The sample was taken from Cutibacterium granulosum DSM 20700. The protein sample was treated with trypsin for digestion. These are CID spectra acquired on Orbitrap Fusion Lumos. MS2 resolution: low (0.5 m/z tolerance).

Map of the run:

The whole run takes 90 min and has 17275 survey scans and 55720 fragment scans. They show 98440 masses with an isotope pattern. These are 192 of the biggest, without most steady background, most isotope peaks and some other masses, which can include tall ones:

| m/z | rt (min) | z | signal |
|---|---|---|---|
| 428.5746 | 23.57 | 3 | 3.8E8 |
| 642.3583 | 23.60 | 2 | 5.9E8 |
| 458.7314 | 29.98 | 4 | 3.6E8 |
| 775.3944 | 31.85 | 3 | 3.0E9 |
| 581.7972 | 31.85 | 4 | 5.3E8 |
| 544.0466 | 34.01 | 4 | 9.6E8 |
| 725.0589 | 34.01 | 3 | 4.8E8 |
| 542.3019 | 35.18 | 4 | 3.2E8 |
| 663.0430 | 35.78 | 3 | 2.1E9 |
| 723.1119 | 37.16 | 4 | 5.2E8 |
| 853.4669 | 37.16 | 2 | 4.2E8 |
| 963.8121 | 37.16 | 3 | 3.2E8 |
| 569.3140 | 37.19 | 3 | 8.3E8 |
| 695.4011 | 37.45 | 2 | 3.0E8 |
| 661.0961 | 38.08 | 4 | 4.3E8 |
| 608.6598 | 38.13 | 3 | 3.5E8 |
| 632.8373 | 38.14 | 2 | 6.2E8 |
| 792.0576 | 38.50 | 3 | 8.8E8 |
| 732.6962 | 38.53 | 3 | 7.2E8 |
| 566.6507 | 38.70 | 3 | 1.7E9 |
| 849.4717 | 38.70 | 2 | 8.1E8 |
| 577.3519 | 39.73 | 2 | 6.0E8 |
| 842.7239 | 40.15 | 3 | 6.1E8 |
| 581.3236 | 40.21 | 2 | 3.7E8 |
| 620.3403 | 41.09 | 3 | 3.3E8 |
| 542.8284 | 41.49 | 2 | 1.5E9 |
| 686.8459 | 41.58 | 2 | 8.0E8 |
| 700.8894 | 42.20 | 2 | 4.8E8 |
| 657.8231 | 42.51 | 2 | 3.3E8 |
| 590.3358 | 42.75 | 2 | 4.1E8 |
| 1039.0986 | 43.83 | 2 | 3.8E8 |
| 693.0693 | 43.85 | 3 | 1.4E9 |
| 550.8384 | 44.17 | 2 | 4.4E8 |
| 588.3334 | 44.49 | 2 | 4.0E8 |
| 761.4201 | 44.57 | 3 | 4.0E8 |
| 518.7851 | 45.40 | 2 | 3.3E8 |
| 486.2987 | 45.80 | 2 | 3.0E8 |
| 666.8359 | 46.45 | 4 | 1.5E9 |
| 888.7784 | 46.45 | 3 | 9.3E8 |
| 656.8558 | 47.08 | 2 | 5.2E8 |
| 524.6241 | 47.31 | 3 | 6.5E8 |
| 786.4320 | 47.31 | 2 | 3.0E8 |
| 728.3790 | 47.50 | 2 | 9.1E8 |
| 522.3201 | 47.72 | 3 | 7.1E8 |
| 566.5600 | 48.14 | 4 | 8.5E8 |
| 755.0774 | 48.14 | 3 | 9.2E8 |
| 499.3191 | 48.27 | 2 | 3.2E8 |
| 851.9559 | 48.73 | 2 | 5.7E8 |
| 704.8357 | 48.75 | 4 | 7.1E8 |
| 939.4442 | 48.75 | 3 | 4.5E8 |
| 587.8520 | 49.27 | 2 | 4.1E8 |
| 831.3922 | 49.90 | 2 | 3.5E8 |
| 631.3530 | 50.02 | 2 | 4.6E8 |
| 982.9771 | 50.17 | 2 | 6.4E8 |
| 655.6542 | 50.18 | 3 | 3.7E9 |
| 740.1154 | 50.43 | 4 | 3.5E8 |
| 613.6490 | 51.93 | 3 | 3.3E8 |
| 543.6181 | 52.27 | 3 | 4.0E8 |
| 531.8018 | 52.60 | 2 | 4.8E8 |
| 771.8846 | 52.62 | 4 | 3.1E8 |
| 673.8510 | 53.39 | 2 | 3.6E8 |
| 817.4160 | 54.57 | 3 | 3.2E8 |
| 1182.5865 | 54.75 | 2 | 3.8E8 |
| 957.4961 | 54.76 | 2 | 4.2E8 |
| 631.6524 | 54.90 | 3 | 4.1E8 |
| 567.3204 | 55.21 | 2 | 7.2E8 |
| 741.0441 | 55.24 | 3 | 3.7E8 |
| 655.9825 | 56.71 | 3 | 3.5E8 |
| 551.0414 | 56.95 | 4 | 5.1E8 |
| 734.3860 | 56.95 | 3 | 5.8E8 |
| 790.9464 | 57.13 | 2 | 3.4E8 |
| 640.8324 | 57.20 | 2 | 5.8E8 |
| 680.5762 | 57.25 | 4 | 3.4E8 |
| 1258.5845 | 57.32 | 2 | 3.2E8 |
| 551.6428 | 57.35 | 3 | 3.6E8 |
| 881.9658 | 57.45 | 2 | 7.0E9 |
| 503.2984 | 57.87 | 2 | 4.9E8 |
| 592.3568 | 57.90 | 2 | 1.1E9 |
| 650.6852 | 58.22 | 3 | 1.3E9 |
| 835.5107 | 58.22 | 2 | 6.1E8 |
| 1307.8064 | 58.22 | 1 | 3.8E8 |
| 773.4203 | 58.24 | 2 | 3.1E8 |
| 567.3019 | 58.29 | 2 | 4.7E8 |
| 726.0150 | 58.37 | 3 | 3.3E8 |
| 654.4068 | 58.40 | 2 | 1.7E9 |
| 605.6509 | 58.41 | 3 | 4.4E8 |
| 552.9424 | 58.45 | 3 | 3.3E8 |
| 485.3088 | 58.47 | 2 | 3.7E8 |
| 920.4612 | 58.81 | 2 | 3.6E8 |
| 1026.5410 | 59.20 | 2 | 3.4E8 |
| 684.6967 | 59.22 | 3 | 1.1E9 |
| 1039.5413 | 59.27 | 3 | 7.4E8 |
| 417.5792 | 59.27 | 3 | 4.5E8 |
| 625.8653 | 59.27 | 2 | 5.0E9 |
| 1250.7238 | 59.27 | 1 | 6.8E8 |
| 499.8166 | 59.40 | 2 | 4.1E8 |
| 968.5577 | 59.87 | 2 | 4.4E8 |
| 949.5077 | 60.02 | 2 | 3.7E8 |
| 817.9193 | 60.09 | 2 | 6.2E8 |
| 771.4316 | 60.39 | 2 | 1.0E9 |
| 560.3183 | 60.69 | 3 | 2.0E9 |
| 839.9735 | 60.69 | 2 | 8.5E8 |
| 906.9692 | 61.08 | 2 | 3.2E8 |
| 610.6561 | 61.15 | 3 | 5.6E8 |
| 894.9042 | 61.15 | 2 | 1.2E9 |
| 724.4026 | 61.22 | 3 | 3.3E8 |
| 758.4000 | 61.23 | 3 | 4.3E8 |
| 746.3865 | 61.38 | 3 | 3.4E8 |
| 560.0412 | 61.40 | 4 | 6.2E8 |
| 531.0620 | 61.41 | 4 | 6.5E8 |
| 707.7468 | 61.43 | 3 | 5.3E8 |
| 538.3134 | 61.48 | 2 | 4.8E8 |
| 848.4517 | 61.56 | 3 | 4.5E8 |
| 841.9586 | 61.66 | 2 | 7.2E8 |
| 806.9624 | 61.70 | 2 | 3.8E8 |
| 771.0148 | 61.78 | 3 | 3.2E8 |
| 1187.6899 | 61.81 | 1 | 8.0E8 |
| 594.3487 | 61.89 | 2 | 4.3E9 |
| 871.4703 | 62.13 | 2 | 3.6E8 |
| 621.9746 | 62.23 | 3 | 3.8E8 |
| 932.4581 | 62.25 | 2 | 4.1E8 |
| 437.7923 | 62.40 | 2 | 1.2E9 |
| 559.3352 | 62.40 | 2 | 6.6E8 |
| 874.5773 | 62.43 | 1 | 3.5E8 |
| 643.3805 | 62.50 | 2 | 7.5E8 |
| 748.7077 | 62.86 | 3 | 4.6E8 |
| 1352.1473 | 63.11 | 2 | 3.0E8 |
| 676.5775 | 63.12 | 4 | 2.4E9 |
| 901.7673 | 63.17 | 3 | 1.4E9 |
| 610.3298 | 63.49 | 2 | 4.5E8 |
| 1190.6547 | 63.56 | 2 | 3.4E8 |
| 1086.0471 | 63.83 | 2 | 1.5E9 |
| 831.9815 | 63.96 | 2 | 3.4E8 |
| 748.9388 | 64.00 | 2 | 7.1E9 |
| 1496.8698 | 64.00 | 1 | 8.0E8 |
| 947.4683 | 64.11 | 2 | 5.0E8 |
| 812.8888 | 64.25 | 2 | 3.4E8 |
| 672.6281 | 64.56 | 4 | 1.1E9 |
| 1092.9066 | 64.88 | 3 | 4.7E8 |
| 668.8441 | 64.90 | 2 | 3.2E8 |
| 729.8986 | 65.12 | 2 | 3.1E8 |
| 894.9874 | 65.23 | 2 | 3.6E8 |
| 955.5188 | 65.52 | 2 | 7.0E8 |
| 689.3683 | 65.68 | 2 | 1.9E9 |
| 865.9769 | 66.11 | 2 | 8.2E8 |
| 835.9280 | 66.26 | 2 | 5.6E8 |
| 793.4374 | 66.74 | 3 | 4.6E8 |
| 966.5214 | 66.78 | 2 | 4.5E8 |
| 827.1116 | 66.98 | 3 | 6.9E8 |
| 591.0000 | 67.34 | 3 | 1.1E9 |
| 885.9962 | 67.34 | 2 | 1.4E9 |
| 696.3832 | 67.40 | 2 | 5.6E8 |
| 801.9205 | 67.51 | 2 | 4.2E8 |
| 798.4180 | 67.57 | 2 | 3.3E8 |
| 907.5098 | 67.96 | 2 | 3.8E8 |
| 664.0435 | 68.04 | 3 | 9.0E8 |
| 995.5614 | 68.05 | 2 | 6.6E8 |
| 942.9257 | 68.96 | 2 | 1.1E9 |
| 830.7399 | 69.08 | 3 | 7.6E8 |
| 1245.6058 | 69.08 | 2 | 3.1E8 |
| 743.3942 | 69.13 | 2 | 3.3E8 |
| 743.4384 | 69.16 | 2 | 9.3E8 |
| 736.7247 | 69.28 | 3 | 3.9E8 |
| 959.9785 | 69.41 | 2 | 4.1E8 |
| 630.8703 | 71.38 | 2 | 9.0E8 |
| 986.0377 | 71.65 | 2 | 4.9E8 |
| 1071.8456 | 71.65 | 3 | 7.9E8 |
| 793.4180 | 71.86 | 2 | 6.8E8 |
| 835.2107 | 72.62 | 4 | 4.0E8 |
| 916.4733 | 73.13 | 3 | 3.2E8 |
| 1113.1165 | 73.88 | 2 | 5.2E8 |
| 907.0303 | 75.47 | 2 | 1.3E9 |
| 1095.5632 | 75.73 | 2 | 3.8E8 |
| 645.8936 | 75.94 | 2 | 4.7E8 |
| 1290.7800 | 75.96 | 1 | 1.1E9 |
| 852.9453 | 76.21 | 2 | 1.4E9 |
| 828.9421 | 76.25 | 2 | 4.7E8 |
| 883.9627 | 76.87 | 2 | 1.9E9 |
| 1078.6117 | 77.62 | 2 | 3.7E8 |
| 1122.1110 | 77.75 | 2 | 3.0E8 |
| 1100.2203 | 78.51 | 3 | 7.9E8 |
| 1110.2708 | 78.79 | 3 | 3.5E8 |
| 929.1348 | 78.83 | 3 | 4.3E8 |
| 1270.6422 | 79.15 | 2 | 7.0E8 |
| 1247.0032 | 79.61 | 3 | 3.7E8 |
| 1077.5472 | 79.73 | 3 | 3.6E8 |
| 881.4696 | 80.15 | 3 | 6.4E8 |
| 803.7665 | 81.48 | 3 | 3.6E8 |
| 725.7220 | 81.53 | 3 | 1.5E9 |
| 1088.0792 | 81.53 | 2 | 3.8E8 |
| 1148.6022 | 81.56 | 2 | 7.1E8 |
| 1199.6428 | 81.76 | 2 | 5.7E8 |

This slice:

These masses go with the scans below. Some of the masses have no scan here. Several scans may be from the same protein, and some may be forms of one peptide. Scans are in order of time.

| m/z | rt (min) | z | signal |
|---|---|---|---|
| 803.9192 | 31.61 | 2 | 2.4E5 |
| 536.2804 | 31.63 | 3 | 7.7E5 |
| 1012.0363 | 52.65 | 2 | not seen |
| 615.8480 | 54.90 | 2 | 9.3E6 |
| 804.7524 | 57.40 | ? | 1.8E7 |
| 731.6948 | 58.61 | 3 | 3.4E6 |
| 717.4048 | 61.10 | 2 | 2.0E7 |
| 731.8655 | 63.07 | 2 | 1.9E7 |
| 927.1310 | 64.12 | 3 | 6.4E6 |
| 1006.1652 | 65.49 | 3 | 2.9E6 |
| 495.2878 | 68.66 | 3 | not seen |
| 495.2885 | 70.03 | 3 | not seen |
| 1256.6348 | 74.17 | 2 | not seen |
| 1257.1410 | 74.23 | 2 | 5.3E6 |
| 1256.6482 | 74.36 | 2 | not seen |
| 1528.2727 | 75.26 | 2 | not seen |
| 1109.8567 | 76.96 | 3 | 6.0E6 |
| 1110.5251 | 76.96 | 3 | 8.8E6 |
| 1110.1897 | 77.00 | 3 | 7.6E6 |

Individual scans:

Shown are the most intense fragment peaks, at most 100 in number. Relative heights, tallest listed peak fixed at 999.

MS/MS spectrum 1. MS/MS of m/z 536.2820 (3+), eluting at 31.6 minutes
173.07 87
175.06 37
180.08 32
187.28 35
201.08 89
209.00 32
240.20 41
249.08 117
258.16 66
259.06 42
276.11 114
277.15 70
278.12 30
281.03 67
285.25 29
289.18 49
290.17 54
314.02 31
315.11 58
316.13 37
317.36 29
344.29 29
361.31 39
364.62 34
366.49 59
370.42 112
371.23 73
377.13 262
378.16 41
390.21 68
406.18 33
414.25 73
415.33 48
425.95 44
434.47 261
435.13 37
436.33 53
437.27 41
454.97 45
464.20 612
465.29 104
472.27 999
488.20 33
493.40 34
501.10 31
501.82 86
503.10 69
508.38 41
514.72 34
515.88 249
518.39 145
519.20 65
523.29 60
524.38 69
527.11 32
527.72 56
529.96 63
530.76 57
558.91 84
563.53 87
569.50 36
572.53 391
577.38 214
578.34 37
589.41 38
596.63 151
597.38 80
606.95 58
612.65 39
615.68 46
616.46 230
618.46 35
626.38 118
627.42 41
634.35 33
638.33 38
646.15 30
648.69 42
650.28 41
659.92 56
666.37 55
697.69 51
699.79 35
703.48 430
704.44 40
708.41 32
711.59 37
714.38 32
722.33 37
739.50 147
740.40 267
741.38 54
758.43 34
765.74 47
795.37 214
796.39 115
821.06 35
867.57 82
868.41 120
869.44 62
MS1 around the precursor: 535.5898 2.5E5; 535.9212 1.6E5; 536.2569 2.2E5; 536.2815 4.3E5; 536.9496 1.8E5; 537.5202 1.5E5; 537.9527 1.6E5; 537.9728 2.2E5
Peak annotations:
y1 +R 175.06
y2 +D 290.17
y3 +S 377.13
y4 +S 464.20
y5 +L 577.38
y6 +Y 740.40
y7 +Q 868.41
b6 626.38
b7 +L 739.50
b7++ 370.42
b8 +Q 867.57
b8++ 434.47
b9++ +Y 515.88
b10++ +L 572.53
b10-H2O++ 563.53
y3 M+1 378.16
y4 M+1 465.29
y5 M+1 578.34
b6 M+1 627.42
y6 M+1 741.38
y7 M+1 869.44
Potential peptides:
1. RGVQQGLQYLSSDR | high
Source protein: Elongation factor 4 (lepA, U1FA64)

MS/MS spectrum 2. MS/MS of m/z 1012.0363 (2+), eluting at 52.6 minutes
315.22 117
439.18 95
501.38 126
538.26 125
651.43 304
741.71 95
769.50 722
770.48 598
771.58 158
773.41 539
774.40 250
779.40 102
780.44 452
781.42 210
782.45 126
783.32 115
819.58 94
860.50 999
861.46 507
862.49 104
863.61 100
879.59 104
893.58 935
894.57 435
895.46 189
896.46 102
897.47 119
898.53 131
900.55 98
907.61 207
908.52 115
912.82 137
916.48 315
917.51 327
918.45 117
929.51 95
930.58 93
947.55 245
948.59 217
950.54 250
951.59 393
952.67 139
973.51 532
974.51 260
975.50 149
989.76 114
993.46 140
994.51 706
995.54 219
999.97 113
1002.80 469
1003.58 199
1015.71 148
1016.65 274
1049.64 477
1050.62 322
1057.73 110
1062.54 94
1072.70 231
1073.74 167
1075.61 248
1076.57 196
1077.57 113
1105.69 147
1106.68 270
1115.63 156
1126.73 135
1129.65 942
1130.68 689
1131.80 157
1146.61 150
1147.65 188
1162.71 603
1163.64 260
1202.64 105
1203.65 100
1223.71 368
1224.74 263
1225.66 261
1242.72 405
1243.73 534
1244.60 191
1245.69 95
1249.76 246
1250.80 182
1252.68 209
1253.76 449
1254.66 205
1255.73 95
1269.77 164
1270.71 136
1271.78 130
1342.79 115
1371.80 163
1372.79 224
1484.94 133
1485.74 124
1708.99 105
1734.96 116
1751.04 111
Peak annotations:
y3 +PAK 315.22
y7 773.41
y8 +S 860.50
y9 +I 973.51
y10 +V 1072.70
y11 +G 1129.65
y12 +I 1242.72
y13 +E 1371.80
y14 +L 1484.94
b4 439.18
b5 +V 538.26
b6 +L 651.43
b7 +E 780.44
b8 +I 893.58
b9 +G 950.54
b10 +V 1049.64
b11 +I 1162.71
b12 +S 1249.76
precursor-H2O++ 1002.80
y7 M+1 774.40
b7 M+1 781.42
y8 M+1 861.46
b8 M+1 894.57
y9 M+1 974.51
b10 M+1 1050.62
y10 M+1 1073.74
y11 M+1 1130.68
b11 M+1 1163.64
b12 M+1 1250.80
y14 M+1 1485.74
Potential peptides:
1. ATHEVLEIGVISPEMTPAK as its M+1 isotope | high
Source protein: Elongation factor 4 (lepA, U1FA64)

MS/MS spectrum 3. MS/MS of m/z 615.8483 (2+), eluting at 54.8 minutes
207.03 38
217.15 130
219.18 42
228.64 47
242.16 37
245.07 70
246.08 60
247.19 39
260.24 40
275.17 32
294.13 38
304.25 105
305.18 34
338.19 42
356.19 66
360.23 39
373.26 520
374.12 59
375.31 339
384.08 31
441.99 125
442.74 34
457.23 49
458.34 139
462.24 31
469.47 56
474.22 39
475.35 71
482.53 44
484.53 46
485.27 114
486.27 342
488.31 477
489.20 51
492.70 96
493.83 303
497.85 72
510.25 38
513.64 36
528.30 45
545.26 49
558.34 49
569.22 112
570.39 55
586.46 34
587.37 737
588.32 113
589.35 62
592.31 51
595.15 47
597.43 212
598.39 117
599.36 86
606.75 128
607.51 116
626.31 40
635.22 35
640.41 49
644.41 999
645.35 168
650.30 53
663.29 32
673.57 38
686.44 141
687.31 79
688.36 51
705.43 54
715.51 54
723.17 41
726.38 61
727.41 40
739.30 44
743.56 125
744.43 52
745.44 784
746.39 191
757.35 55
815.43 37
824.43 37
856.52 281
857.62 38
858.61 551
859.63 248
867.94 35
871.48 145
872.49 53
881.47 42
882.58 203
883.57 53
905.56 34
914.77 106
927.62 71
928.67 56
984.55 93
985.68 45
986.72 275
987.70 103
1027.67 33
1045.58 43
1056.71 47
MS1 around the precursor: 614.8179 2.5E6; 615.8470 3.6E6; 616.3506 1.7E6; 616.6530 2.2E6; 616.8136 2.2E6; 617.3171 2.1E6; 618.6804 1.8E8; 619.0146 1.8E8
Peak annotations:
y2 +ER 304.25
y3 +A 375.31
y4 +L 488.31
y5 +V 587.37
y6 +G 644.41
y7 +T 745.44
y8 +I 858.61
y9 +Q 986.72
y9++ 493.83
b3 +MLQ 373.26
b4 +I 486.27
b7 +TGV 743.56
b8 +L 856.52
b9 +A 927.62
b10 +E 1056.71
b3-NH3 356.19
a2 217.15
a4 458.34
a7 715.51
precursor-H2O++ 606.75
b3 M+1 374.12
y4 M+1 489.20
y5 M+1 588.32
y6 M+1 645.35
b7 M+1 744.43
y7 M+1 746.39
b8 M+1 857.62
y8 M+1 859.63
y9 M+1 987.70
Potential peptides:
1. MLQITGVLAER | high
Source protein: Elongation factor 4 (lepA, U1FA64)

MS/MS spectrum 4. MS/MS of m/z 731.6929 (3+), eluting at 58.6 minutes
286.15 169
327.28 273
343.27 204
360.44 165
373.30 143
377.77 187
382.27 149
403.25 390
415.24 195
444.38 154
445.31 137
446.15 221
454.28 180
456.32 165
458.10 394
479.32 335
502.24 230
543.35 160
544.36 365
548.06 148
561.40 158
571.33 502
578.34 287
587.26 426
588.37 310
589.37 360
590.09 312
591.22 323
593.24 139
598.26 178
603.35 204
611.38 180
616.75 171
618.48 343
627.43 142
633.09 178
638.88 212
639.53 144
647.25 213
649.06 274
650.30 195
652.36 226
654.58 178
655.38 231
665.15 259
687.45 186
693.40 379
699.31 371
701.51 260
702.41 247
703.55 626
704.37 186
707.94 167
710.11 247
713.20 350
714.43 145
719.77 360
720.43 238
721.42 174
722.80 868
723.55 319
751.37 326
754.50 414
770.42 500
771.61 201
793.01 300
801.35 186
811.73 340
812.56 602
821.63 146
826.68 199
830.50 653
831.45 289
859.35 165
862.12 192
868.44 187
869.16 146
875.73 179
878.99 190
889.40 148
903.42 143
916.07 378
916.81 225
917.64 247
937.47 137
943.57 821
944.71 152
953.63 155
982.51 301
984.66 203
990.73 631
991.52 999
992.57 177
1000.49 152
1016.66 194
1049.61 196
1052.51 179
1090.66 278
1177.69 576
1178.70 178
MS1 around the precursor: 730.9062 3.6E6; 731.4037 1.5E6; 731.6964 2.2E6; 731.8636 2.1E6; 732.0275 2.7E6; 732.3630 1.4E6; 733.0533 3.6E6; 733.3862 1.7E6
Peak annotations:
y8 1016.66
y14++ 811.73
y15++ +I 868.44
b3 +VLN 327.28
b4 +M 458.10
b5 +I 571.33
b11 1177.69
b11++ 589.37
b13++ +DF 720.43
y3-H2O 343.27
y6 or y13++ 754.50
b11 M+1 1178.70
Potential peptides:
1. VLNMIDTPGHVDFTYEVSR | fairly high
Source protein: Elongation factor 4 (lepA, U1FA64)

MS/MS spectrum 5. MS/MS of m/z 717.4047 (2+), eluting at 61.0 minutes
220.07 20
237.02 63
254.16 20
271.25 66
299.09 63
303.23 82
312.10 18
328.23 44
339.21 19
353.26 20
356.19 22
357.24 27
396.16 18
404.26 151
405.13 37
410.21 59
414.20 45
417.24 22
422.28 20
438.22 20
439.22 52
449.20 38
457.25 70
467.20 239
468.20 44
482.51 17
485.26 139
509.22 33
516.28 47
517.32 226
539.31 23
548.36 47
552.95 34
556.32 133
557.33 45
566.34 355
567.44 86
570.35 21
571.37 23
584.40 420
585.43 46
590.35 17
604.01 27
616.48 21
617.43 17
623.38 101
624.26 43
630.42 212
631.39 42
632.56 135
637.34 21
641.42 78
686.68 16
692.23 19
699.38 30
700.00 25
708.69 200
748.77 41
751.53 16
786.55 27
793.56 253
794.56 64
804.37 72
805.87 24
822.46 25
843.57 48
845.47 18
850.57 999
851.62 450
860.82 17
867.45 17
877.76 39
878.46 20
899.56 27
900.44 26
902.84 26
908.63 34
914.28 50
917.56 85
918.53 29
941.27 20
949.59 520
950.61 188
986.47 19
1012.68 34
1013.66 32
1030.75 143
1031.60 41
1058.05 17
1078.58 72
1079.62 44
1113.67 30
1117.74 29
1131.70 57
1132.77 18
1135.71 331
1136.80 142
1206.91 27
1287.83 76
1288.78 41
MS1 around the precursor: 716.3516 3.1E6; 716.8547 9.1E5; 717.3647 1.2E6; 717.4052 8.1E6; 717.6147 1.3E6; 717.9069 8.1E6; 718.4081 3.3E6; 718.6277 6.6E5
Peak annotations:
y3 +GVK 303.23
y4 +T 404.26
y5 +I 517.32
y6 +L 630.42
y7 +Y 793.56
y8 +G 850.57
y9 +V 949.59
y11 +GE 1135.71
y13++ +GA 632.56
b5 356.19
b6 +E 485.26
b7 +V 584.40
b8 +G 641.42
b9 +Y 804.37
b10 +L 917.56
b11 +I 1030.75
b12 +T 1131.70
b14 +GV 1287.83
y11-H2O 1117.74
b6-H2O 467.20
b7-H2O 566.34
b8-H2O 623.38
b10-H2O 899.56
b11-H2O 1012.68
b12-H2O 1113.67
a4 271.25
a5 328.23
a6 457.25
a7 556.32
precursor-H2O++ 708.69
y4 M+1 405.13
b6-H2O M+1 468.20
b7-H2O M+1 567.44
b7 M+1 585.43
b8-H2O M+1 624.26
y6 M+1 631.39
y7 M+1 794.56
y8 M+1 851.62
b10 M+1 918.53
y9 M+1 950.61
b11 M+1 1031.60
b12 M+1 1132.77
y11 M+1 1136.80
b14 M+1 1288.78
Potential peptides:
1. GLGAGEVGYLITGVK | high
Source protein: Elongation factor 4 (lepA, U1FA64)

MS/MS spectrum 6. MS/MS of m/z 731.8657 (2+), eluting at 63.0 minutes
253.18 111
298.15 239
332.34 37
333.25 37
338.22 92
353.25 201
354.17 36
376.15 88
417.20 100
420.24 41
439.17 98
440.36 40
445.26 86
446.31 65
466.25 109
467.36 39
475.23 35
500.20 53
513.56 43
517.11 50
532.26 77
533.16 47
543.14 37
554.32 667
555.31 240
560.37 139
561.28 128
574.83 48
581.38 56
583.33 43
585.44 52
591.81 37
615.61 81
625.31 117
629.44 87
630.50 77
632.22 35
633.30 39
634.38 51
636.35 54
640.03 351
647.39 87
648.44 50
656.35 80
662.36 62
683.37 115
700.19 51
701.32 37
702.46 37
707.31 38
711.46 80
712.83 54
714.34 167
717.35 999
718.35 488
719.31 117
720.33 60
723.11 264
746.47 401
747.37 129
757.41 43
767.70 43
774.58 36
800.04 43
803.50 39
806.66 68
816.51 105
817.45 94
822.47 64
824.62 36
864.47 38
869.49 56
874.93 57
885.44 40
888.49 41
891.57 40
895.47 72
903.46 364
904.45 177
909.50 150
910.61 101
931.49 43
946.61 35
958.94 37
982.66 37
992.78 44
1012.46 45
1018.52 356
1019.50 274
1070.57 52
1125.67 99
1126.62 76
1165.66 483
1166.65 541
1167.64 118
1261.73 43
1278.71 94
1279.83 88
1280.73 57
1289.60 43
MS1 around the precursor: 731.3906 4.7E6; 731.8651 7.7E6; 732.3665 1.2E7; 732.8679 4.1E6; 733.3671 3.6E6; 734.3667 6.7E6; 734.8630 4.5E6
Peak annotations:
y2 +YR 338.22
y3 +T 439.17
y4 +D 554.32
y5 +Y 717.35
y6 +V 816.51
y7 +S 903.46
y8 +D 1018.52
y9 +F 1165.66
y9++ 583.33
y10 +I 1278.71
y10++ 640.03
b3 +ALI 298.15
b4 +F 445.26
b5 +D 560.37
b6 +S 647.39
b7 +V 746.47
b8 +Y 909.50
b10 +DT 1125.67
y7-H2O 885.44
b6-H2O 629.44
b8-H2O 891.57
precursor-H2O++ 723.11
y3 M+1 440.36
y4 M+1 555.31
y5 M+1 718.35
b7 M+1 747.37
y7 M+1 904.45
b8 M+1 910.61
y8 M+1 1019.50
b10 M+1 1126.62
y10 M+1 1279.83
Potential peptides:
1. ALIFDSVYDTYR | high
Source protein: Elongation factor 4 (lepA, U1FA64)

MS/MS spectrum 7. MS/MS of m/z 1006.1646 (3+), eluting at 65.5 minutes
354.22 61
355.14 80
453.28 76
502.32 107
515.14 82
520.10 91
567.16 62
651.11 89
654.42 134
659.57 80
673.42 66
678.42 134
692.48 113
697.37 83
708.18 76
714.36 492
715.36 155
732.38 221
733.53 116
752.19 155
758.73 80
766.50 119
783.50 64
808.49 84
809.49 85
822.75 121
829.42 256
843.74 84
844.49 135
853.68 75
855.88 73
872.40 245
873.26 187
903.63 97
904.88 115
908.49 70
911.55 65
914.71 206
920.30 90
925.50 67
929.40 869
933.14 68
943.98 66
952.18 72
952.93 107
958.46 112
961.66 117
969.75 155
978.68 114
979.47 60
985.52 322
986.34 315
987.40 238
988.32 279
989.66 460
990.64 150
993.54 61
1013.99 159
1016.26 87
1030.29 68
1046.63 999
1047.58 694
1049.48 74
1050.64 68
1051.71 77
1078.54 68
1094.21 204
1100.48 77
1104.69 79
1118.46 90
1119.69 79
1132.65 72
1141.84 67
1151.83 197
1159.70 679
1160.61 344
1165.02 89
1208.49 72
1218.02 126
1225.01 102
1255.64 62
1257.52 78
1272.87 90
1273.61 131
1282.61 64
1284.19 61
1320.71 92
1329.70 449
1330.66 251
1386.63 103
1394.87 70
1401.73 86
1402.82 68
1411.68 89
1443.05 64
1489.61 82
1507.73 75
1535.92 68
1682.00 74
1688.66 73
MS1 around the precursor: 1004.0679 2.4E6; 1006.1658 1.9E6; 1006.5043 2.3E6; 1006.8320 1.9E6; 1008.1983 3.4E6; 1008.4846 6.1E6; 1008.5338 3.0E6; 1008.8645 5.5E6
Peak annotations:
y4 502.32
y6 +PD 714.36
y7 +D 829.42
y8 +C[Carbamidomethyl] 989.66
y9 +G 1046.63
y10 +I 1159.70
y11 +I 1272.87
y12 +G 1329.70
y22++ 1225.01
b9 908.49
b14++ 752.19
b15++ +I 808.49
b17++ +AG 872.40
b18++ +I 929.40
b19++ +I 985.52
b20++ +G 1013.99
b21++ +C[Carbamidomethyl] 1094.21
y11-NH3 1255.64
b7-H2O 678.42
b18-H2O++ 920.30
b22++ or y21-H2O++ 1151.83
y6 M+1 715.36
y9 M+1 1047.58
y12 M+1 1330.66
Potential peptides:
1. IDLPGAEPDKHAEEIAGIIGC[Carbamidomethyl]DPDDVLR as its M+1 isotope | high
Source protein: Elongation factor 4 (lepA, U1FA64)

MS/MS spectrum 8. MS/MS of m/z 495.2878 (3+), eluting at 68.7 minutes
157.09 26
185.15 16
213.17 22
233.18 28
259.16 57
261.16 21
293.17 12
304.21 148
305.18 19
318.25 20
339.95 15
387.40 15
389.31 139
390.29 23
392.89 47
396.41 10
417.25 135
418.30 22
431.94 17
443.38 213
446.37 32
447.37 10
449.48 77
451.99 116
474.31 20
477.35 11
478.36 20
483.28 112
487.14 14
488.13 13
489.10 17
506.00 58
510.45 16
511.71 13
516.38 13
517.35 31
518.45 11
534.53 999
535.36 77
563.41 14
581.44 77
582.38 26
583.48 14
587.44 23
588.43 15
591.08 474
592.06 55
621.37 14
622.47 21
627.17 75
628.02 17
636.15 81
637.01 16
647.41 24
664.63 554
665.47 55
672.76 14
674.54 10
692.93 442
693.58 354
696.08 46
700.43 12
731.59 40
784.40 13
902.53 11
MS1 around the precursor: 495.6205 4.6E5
Peak annotations:
y5 647.41
y6++ +H 392.89
y7++ +L 449.48
y8++ +L 506.00
y9++ +G 534.53
y10++ +L 591.08
y11++ +F 664.63
y11+++ 443.38
y12++ +G 692.93
b3 +VGF 304.21
b4 +L 417.25
b6 +GL 587.44
a4 389.31
b4 M+1 418.30
Potential peptides:
1. VGFLGLLHMEIVR | high
Source protein: Elongation factor 4 (lepA, U1FA64)

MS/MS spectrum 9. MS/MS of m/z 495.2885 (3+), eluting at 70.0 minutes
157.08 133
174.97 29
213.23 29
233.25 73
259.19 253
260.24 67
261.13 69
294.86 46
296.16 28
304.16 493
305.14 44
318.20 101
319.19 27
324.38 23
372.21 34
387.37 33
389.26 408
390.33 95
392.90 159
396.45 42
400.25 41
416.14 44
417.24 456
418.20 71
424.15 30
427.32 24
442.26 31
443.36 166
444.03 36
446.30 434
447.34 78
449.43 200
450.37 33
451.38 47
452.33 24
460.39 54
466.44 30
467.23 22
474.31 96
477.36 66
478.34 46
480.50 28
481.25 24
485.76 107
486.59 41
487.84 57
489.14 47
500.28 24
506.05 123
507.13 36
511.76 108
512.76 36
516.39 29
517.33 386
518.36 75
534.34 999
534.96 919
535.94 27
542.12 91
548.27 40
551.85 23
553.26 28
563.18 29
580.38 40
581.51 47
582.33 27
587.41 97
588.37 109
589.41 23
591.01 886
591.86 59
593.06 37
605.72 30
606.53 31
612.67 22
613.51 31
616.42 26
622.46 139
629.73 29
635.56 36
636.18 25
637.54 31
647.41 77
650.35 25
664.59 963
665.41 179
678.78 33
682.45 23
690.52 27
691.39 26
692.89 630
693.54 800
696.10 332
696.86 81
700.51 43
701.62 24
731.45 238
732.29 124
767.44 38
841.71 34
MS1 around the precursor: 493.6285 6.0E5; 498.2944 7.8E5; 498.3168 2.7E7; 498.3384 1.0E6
Same precursor as scan 8. Recurring here: scan 8's y6++, y7++, y8++, y9++, y10++, y11++, y11+++ and y12++.
Peak annotations:
y3 +IVR 387.37
y4 +E 516.39
y5 +M 647.41
y6++ +H 392.90
y7++ +L 449.43
y8++ +L 506.05
y9++ +G 534.34
y10++ +L 591.01
y11++ +F 664.59
y11+++ 443.36
y12++ +G 692.89
b2 +VG 157.08
b3 +F 304.16
b4 +L 417.24
b5 +G 474.31
b6 +L 587.41
b7 +L 700.51
b4 M+1 418.20
b7 M+1 701.62
Potential peptides:
1. VGFLGLLHMEIVR | high
Source protein: Elongation factor 4 (lepA, U1FA64)

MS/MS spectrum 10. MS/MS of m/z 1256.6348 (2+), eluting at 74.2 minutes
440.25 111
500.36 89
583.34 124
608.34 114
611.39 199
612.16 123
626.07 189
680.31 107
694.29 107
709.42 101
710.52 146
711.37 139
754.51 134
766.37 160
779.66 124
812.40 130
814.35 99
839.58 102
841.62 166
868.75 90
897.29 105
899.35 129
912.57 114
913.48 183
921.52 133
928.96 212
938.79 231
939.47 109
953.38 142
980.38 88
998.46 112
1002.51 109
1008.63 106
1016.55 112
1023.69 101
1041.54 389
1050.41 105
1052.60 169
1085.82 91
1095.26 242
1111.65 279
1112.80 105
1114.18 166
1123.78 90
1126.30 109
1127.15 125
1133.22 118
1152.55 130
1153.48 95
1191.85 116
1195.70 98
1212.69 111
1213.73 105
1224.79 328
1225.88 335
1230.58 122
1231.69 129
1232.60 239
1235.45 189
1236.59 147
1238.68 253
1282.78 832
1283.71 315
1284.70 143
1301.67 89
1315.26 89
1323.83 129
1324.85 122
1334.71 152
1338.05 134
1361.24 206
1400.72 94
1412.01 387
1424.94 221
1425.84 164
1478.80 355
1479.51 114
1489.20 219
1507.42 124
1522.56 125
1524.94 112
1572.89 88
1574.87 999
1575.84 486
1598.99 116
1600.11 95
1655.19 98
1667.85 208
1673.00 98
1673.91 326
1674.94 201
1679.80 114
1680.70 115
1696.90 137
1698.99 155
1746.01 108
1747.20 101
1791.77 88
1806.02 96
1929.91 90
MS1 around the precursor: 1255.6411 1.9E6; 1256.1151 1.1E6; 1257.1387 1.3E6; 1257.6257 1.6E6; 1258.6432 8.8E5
Peak annotations:
y5 583.34
y12 1282.78
y13 +E 1412.01
y14 +Y 1574.87
y15 +V 1673.91
b8 839.58
b9 +V 938.79
b16 1746.01
b7-NH3 709.42
b9-NH3 921.52
b11-H2O 1212.69
y12 M+1 1283.71
y14 M+1 1575.84
y15 M+1 1674.94
b16 M+1 1747.20
Potential peptides:
1. LQLNDAALVYEPETSTALGFGFR | fairly high
Source protein: Elongation factor 4 (lepA, U1FA64)

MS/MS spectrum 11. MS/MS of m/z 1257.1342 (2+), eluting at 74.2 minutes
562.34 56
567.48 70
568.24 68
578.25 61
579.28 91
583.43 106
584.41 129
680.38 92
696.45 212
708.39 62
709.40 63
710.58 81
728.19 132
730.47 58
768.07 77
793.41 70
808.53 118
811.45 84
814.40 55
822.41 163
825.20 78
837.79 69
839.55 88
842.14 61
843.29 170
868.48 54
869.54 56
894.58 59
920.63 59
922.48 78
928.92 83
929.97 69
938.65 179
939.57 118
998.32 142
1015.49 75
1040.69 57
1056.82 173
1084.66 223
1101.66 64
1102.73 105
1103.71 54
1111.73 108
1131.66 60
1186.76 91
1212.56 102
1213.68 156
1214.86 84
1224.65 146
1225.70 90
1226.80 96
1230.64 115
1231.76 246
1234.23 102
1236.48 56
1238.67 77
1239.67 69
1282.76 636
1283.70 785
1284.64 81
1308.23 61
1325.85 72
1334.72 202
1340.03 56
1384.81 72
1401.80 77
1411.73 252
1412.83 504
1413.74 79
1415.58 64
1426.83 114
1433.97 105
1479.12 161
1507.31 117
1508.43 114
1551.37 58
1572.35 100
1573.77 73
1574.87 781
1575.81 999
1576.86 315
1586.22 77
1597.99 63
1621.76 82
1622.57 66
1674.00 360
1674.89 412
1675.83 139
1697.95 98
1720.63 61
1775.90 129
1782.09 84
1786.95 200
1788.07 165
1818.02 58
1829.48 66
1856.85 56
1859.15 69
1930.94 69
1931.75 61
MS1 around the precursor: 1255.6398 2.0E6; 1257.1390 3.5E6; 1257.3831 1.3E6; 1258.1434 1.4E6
Peak annotations:
y5 583.43
y6 +L 696.45
y8 +TA 868.48
y12 1282.76
y13 +E 1411.73
y14 +Y 1574.87
y15 +V 1674.00
y16 +L 1786.95
b9 939.57
b10 +Y 1102.73
b11 +E 1231.76
b17 1818.02
b18 +L 1930.94
y9-NH3 938.65
y11-H2O++ 584.41
b5-H2O 567.48
b7-H2O 709.40
b7-NH3 710.58
b9-NH3 922.48
b10-H2O 1084.66
b11-H2O 1213.68
b10 M+1 1103.71
b11-H2O M+1 1214.86
y15 M+1 1674.89
y16 M+1 1788.07
b18 M+1 1931.75
Potential peptides:
1. LQLN[Deamidated]DAALVYEPETSTALGFGFR | very low
2. LQ[Deamidated]LNDAALVYEPETSTALGFGFR | very low
Source protein: Elongation factor 4 (lepA, U1FA64), if the peptide is right

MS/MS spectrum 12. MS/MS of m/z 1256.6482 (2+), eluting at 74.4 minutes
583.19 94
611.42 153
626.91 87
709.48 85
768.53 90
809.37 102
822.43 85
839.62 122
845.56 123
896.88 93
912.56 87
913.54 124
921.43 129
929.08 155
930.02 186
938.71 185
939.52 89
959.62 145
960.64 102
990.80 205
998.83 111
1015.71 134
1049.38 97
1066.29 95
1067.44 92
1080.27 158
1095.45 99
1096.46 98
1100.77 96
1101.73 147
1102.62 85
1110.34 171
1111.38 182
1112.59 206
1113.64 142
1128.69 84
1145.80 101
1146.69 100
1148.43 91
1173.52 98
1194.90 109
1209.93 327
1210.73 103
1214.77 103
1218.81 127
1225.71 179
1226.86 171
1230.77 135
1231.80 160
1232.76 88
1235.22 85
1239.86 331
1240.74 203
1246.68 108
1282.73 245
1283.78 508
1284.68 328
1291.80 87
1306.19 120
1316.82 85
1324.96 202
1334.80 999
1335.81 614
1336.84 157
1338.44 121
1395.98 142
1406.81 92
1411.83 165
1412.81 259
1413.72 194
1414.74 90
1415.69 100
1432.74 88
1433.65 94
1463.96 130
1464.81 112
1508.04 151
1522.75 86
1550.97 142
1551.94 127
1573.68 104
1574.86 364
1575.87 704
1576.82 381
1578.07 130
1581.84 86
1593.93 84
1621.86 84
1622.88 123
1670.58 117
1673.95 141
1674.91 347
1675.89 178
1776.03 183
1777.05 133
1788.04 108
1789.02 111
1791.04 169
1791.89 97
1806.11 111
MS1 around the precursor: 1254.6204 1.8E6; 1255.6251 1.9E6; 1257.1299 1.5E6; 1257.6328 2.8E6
The same precursor as scan 10 and at about the same time. Shared peaks include that scan's b8, b9, y5, y12, y13, y14 and y15.
Peak annotations:
y5 583.19
y12 1282.73
y13 +E 1411.83
y14 +Y 1574.86
y15 +V 1673.95
b8 839.62
b9 +V 938.71
b10 +Y 1101.73
b11 +E 1230.77
b7-NH3 709.48
b8-NH3 822.43
b9 M+1 939.52
b10 M+1 1102.62
Potential peptides:
1. LQLNDAALVYEPETSTALGFGFR | fairly high
Source protein: Elongation factor 4 (lepA, U1FA64)

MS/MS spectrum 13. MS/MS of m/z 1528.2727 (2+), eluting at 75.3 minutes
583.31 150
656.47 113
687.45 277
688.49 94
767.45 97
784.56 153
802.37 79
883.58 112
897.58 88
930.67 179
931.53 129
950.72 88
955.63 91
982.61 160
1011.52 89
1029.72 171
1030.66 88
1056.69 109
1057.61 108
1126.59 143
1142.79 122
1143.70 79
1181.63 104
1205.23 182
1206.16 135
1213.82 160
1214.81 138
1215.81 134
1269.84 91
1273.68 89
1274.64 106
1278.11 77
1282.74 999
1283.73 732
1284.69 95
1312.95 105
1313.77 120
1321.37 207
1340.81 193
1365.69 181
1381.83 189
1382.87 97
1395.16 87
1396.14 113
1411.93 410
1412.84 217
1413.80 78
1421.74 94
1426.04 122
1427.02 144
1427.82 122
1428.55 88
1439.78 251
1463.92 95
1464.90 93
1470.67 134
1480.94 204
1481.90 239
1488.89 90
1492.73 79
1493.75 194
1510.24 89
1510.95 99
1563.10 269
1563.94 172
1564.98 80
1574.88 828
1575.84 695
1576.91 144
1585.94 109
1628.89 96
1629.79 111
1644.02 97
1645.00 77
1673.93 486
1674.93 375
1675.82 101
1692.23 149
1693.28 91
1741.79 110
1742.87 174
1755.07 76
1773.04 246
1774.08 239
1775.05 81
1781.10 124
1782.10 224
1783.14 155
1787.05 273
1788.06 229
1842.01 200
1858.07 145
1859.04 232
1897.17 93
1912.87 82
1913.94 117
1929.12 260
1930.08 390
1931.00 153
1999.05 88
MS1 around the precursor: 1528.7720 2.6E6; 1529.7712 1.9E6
Peak annotations:
y5 583.31
y9 955.63
y10 +T 1056.69
y12 +PE 1282.74
y13 +E 1411.93
y14 +Y 1574.88
y15 +V 1673.93
y16 +L 1787.05
y17 +A 1858.07
y18 +A 1929.12
b6 656.47
b7 +Q 784.56
b8 +L 897.58
b10 +ND 1126.59
b13 +AAL 1381.83
b14 +V 1480.94
b15 +Y 1644.02
b16 +E 1773.04
b18 +PE 1999.05
b14-NH3 1463.92
b16-H2O 1755.07
y7 or b7-NH3 767.45
y12 M+1 1283.73
b13 M+1 1382.87
y13 M+1 1412.84
b14-NH3 M+1 1464.90
y14 M+1 1575.84
b15 M+1 1645.00
y15 M+1 1674.93
b16 M+1 1774.08
y16 M+1 1788.06
Potential peptides:
1. DALDKLQLNDAALVYEPETSTALGFGFR as its M+1 isotope | medium
2. DALDKLQLN[Deamidated]DAALVYEPETSTALGFGFR | very low
Source protein: Elongation factor 4 (lepA, U1FA64)

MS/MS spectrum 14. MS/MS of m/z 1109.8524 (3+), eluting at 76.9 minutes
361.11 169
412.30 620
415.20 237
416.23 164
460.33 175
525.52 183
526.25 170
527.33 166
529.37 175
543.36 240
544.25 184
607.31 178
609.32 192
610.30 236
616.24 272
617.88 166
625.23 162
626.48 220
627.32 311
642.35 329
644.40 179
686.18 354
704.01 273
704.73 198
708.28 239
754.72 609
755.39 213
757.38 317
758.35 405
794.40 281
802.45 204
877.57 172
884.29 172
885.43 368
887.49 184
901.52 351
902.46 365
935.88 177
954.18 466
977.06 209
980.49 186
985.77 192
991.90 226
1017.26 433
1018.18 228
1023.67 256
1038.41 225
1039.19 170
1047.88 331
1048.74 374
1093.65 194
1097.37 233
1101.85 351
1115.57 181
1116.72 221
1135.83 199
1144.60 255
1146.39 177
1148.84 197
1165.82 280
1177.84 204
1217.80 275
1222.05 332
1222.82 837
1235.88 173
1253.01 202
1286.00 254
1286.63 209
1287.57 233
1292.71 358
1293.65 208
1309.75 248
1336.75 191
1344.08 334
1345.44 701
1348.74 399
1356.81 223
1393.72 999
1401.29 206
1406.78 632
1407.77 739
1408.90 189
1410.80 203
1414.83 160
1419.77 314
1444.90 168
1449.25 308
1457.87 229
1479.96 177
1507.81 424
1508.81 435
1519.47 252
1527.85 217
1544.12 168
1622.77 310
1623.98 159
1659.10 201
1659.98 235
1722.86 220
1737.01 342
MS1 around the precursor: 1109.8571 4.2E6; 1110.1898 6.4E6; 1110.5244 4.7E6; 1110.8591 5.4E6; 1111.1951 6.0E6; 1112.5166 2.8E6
Peak annotations:
y7 901.52
y9 +VD 1115.57
y11 +GH 1309.75
y12 +P 1406.78
y12++ 704.01
y13 +T 1507.81
y14 +D 1622.77
y18++ 1047.88
y19++ +V 1097.37
y21++ +SY 1222.05
y24++ +DGA 1344.08
b3 +MPW 415.20
b4 +Q 543.36
b5 +V 642.35
b6 +D 757.38
b8 +GA 885.43
b23++ 1287.57
b25++ +TY 1419.77
y11-NH3 1292.71
b4-NH3 526.25
b25-H2O++ 1410.80
y11-NH3 M+1 1293.65
y13 M+1 1508.81
Potential peptides:
1. MPWQVDGASYVLNMIDTPGHVDFTYEVSR | high
Source protein: Elongation factor 4 (lepA, U1FA64)

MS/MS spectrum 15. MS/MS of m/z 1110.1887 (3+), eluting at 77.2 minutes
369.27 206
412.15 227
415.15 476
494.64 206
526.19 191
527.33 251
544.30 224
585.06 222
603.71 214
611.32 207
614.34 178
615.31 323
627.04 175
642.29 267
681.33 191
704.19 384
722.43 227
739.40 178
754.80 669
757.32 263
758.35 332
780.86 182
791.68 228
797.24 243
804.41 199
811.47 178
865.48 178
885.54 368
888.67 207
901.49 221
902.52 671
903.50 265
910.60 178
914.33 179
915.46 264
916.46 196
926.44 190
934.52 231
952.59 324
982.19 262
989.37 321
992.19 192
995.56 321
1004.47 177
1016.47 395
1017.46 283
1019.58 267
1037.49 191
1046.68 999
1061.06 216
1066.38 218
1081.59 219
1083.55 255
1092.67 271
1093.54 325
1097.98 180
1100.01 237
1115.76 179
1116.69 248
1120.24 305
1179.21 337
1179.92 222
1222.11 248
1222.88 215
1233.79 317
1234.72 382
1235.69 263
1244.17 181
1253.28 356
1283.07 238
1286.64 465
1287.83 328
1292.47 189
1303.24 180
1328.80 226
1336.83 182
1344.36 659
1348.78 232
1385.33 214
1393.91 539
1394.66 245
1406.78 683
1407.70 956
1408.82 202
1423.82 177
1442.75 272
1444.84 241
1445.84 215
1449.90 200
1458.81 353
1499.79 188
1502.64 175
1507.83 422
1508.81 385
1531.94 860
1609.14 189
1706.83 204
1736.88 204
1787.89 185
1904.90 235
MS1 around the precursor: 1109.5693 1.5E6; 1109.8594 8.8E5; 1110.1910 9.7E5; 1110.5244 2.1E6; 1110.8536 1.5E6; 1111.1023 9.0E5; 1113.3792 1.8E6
Peak annotations: nothing assigned
Potential peptides: none found

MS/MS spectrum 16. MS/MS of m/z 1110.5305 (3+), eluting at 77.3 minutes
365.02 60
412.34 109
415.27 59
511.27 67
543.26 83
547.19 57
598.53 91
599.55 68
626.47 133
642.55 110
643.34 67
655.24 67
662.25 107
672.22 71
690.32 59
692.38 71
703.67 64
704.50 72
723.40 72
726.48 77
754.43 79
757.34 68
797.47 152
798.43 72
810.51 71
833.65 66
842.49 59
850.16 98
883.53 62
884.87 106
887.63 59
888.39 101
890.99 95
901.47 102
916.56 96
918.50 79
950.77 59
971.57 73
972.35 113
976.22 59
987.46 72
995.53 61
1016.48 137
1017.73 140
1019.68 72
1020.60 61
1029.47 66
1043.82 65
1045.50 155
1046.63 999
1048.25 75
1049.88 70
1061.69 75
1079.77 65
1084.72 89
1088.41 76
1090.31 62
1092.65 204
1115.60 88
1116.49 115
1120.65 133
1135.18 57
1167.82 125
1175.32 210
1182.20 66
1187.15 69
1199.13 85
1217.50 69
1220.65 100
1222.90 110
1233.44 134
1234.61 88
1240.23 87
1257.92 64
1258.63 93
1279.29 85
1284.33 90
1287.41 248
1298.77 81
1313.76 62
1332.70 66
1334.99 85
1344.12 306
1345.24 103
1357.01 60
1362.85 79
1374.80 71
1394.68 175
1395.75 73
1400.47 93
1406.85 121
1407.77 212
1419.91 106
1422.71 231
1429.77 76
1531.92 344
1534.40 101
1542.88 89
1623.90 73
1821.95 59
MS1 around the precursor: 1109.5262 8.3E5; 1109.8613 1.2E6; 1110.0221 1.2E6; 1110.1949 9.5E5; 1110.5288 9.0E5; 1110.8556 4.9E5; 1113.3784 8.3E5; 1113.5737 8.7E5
Peak annotations:
y7 901.47
y8 +D 1016.48
y9 +V 1115.60
y12 +PGH 1406.85
y18++ 1048.25
y21++ +SYV 1222.90
y24++ +DGA 1344.12
b3 +MPW 415.27
b4 +Q 543.26
b5 +V 642.55
b6 +D 757.34
b16 1821.95
b27++ 1534.40
y7-H2O 883.53
b23-H2O++ 1279.29
b14++ or b7-NH3 797.47
b9 or y26+++ 972.35
Potential peptides:
1. MPWQVDGASYVLN[Deamidated]MIDTPGHVDFTYEVSR as its M+1 isotope | medium
2. MPWQVDGASYVLNMIDTPGHVDFTYEVSR as its M+2 isotope | very low
Source protein: Elongation factor 4 (lepA, U1FA64)

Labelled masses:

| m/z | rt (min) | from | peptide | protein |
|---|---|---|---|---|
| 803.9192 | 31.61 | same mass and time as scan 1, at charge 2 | RGVQQGLQYLSSDR | lepA |
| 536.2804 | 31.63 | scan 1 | RGVQQGLQYLSSDR | lepA |
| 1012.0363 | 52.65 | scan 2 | ATHEVLEIGVISPEMTPAK as its M+1 isotope | lepA |
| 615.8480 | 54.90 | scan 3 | MLQITGVLAER | lepA |
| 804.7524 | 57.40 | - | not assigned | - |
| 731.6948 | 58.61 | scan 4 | VLNMIDTPGHVDFTYEVSR | lepA |
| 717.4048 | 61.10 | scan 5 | GLGAGEVGYLITGVK | lepA |
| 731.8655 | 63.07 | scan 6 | ALIFDSVYDTYR | lepA |
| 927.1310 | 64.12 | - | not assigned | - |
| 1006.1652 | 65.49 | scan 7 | IDLPGAEPDKHAEEIAGIIGC[Carbamidomethyl]DPDDVLR as its M+1 isotope | lepA |
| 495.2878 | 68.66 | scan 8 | VGFLGLLHMEIVR | lepA |
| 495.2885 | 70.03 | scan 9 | VGFLGLLHMEIVR | lepA |
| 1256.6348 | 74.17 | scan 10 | LQLNDAALVYEPETSTALGFGFR | lepA |
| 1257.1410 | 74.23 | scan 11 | LQLN[Deamidated]DAALVYEPETSTALGFGFR (only a guess) | lepA, if the peptide is right |
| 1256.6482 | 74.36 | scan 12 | LQLNDAALVYEPETSTALGFGFR | lepA |
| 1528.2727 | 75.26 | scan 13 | DALDKLQLNDAALVYEPETSTALGFGFR as its M+1 isotope (uncertain) | lepA |
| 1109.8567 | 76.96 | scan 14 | MPWQVDGASYVLNMIDTPGHVDFTYEVSR | lepA |
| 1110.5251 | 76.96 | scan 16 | MPWQVDGASYVLN[Deamidated]MIDTPGHVDFTYEVSR as its M+1 isotope (uncertain) | lepA |
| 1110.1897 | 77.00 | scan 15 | not assigned | - |

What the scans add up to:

- Scans 1, 2, 3, 4, 5, 6, 7, 8, 9, 10, 12, 13, 14 and 16: 11 peptides of Elongation factor 4 (lepA, U1FA64). These scans cover residues 36-46, 73-101, 144-171, 204-215, 241-274, 323-363 and 437-450 of its 613 residues. Scan 11 may belong here too.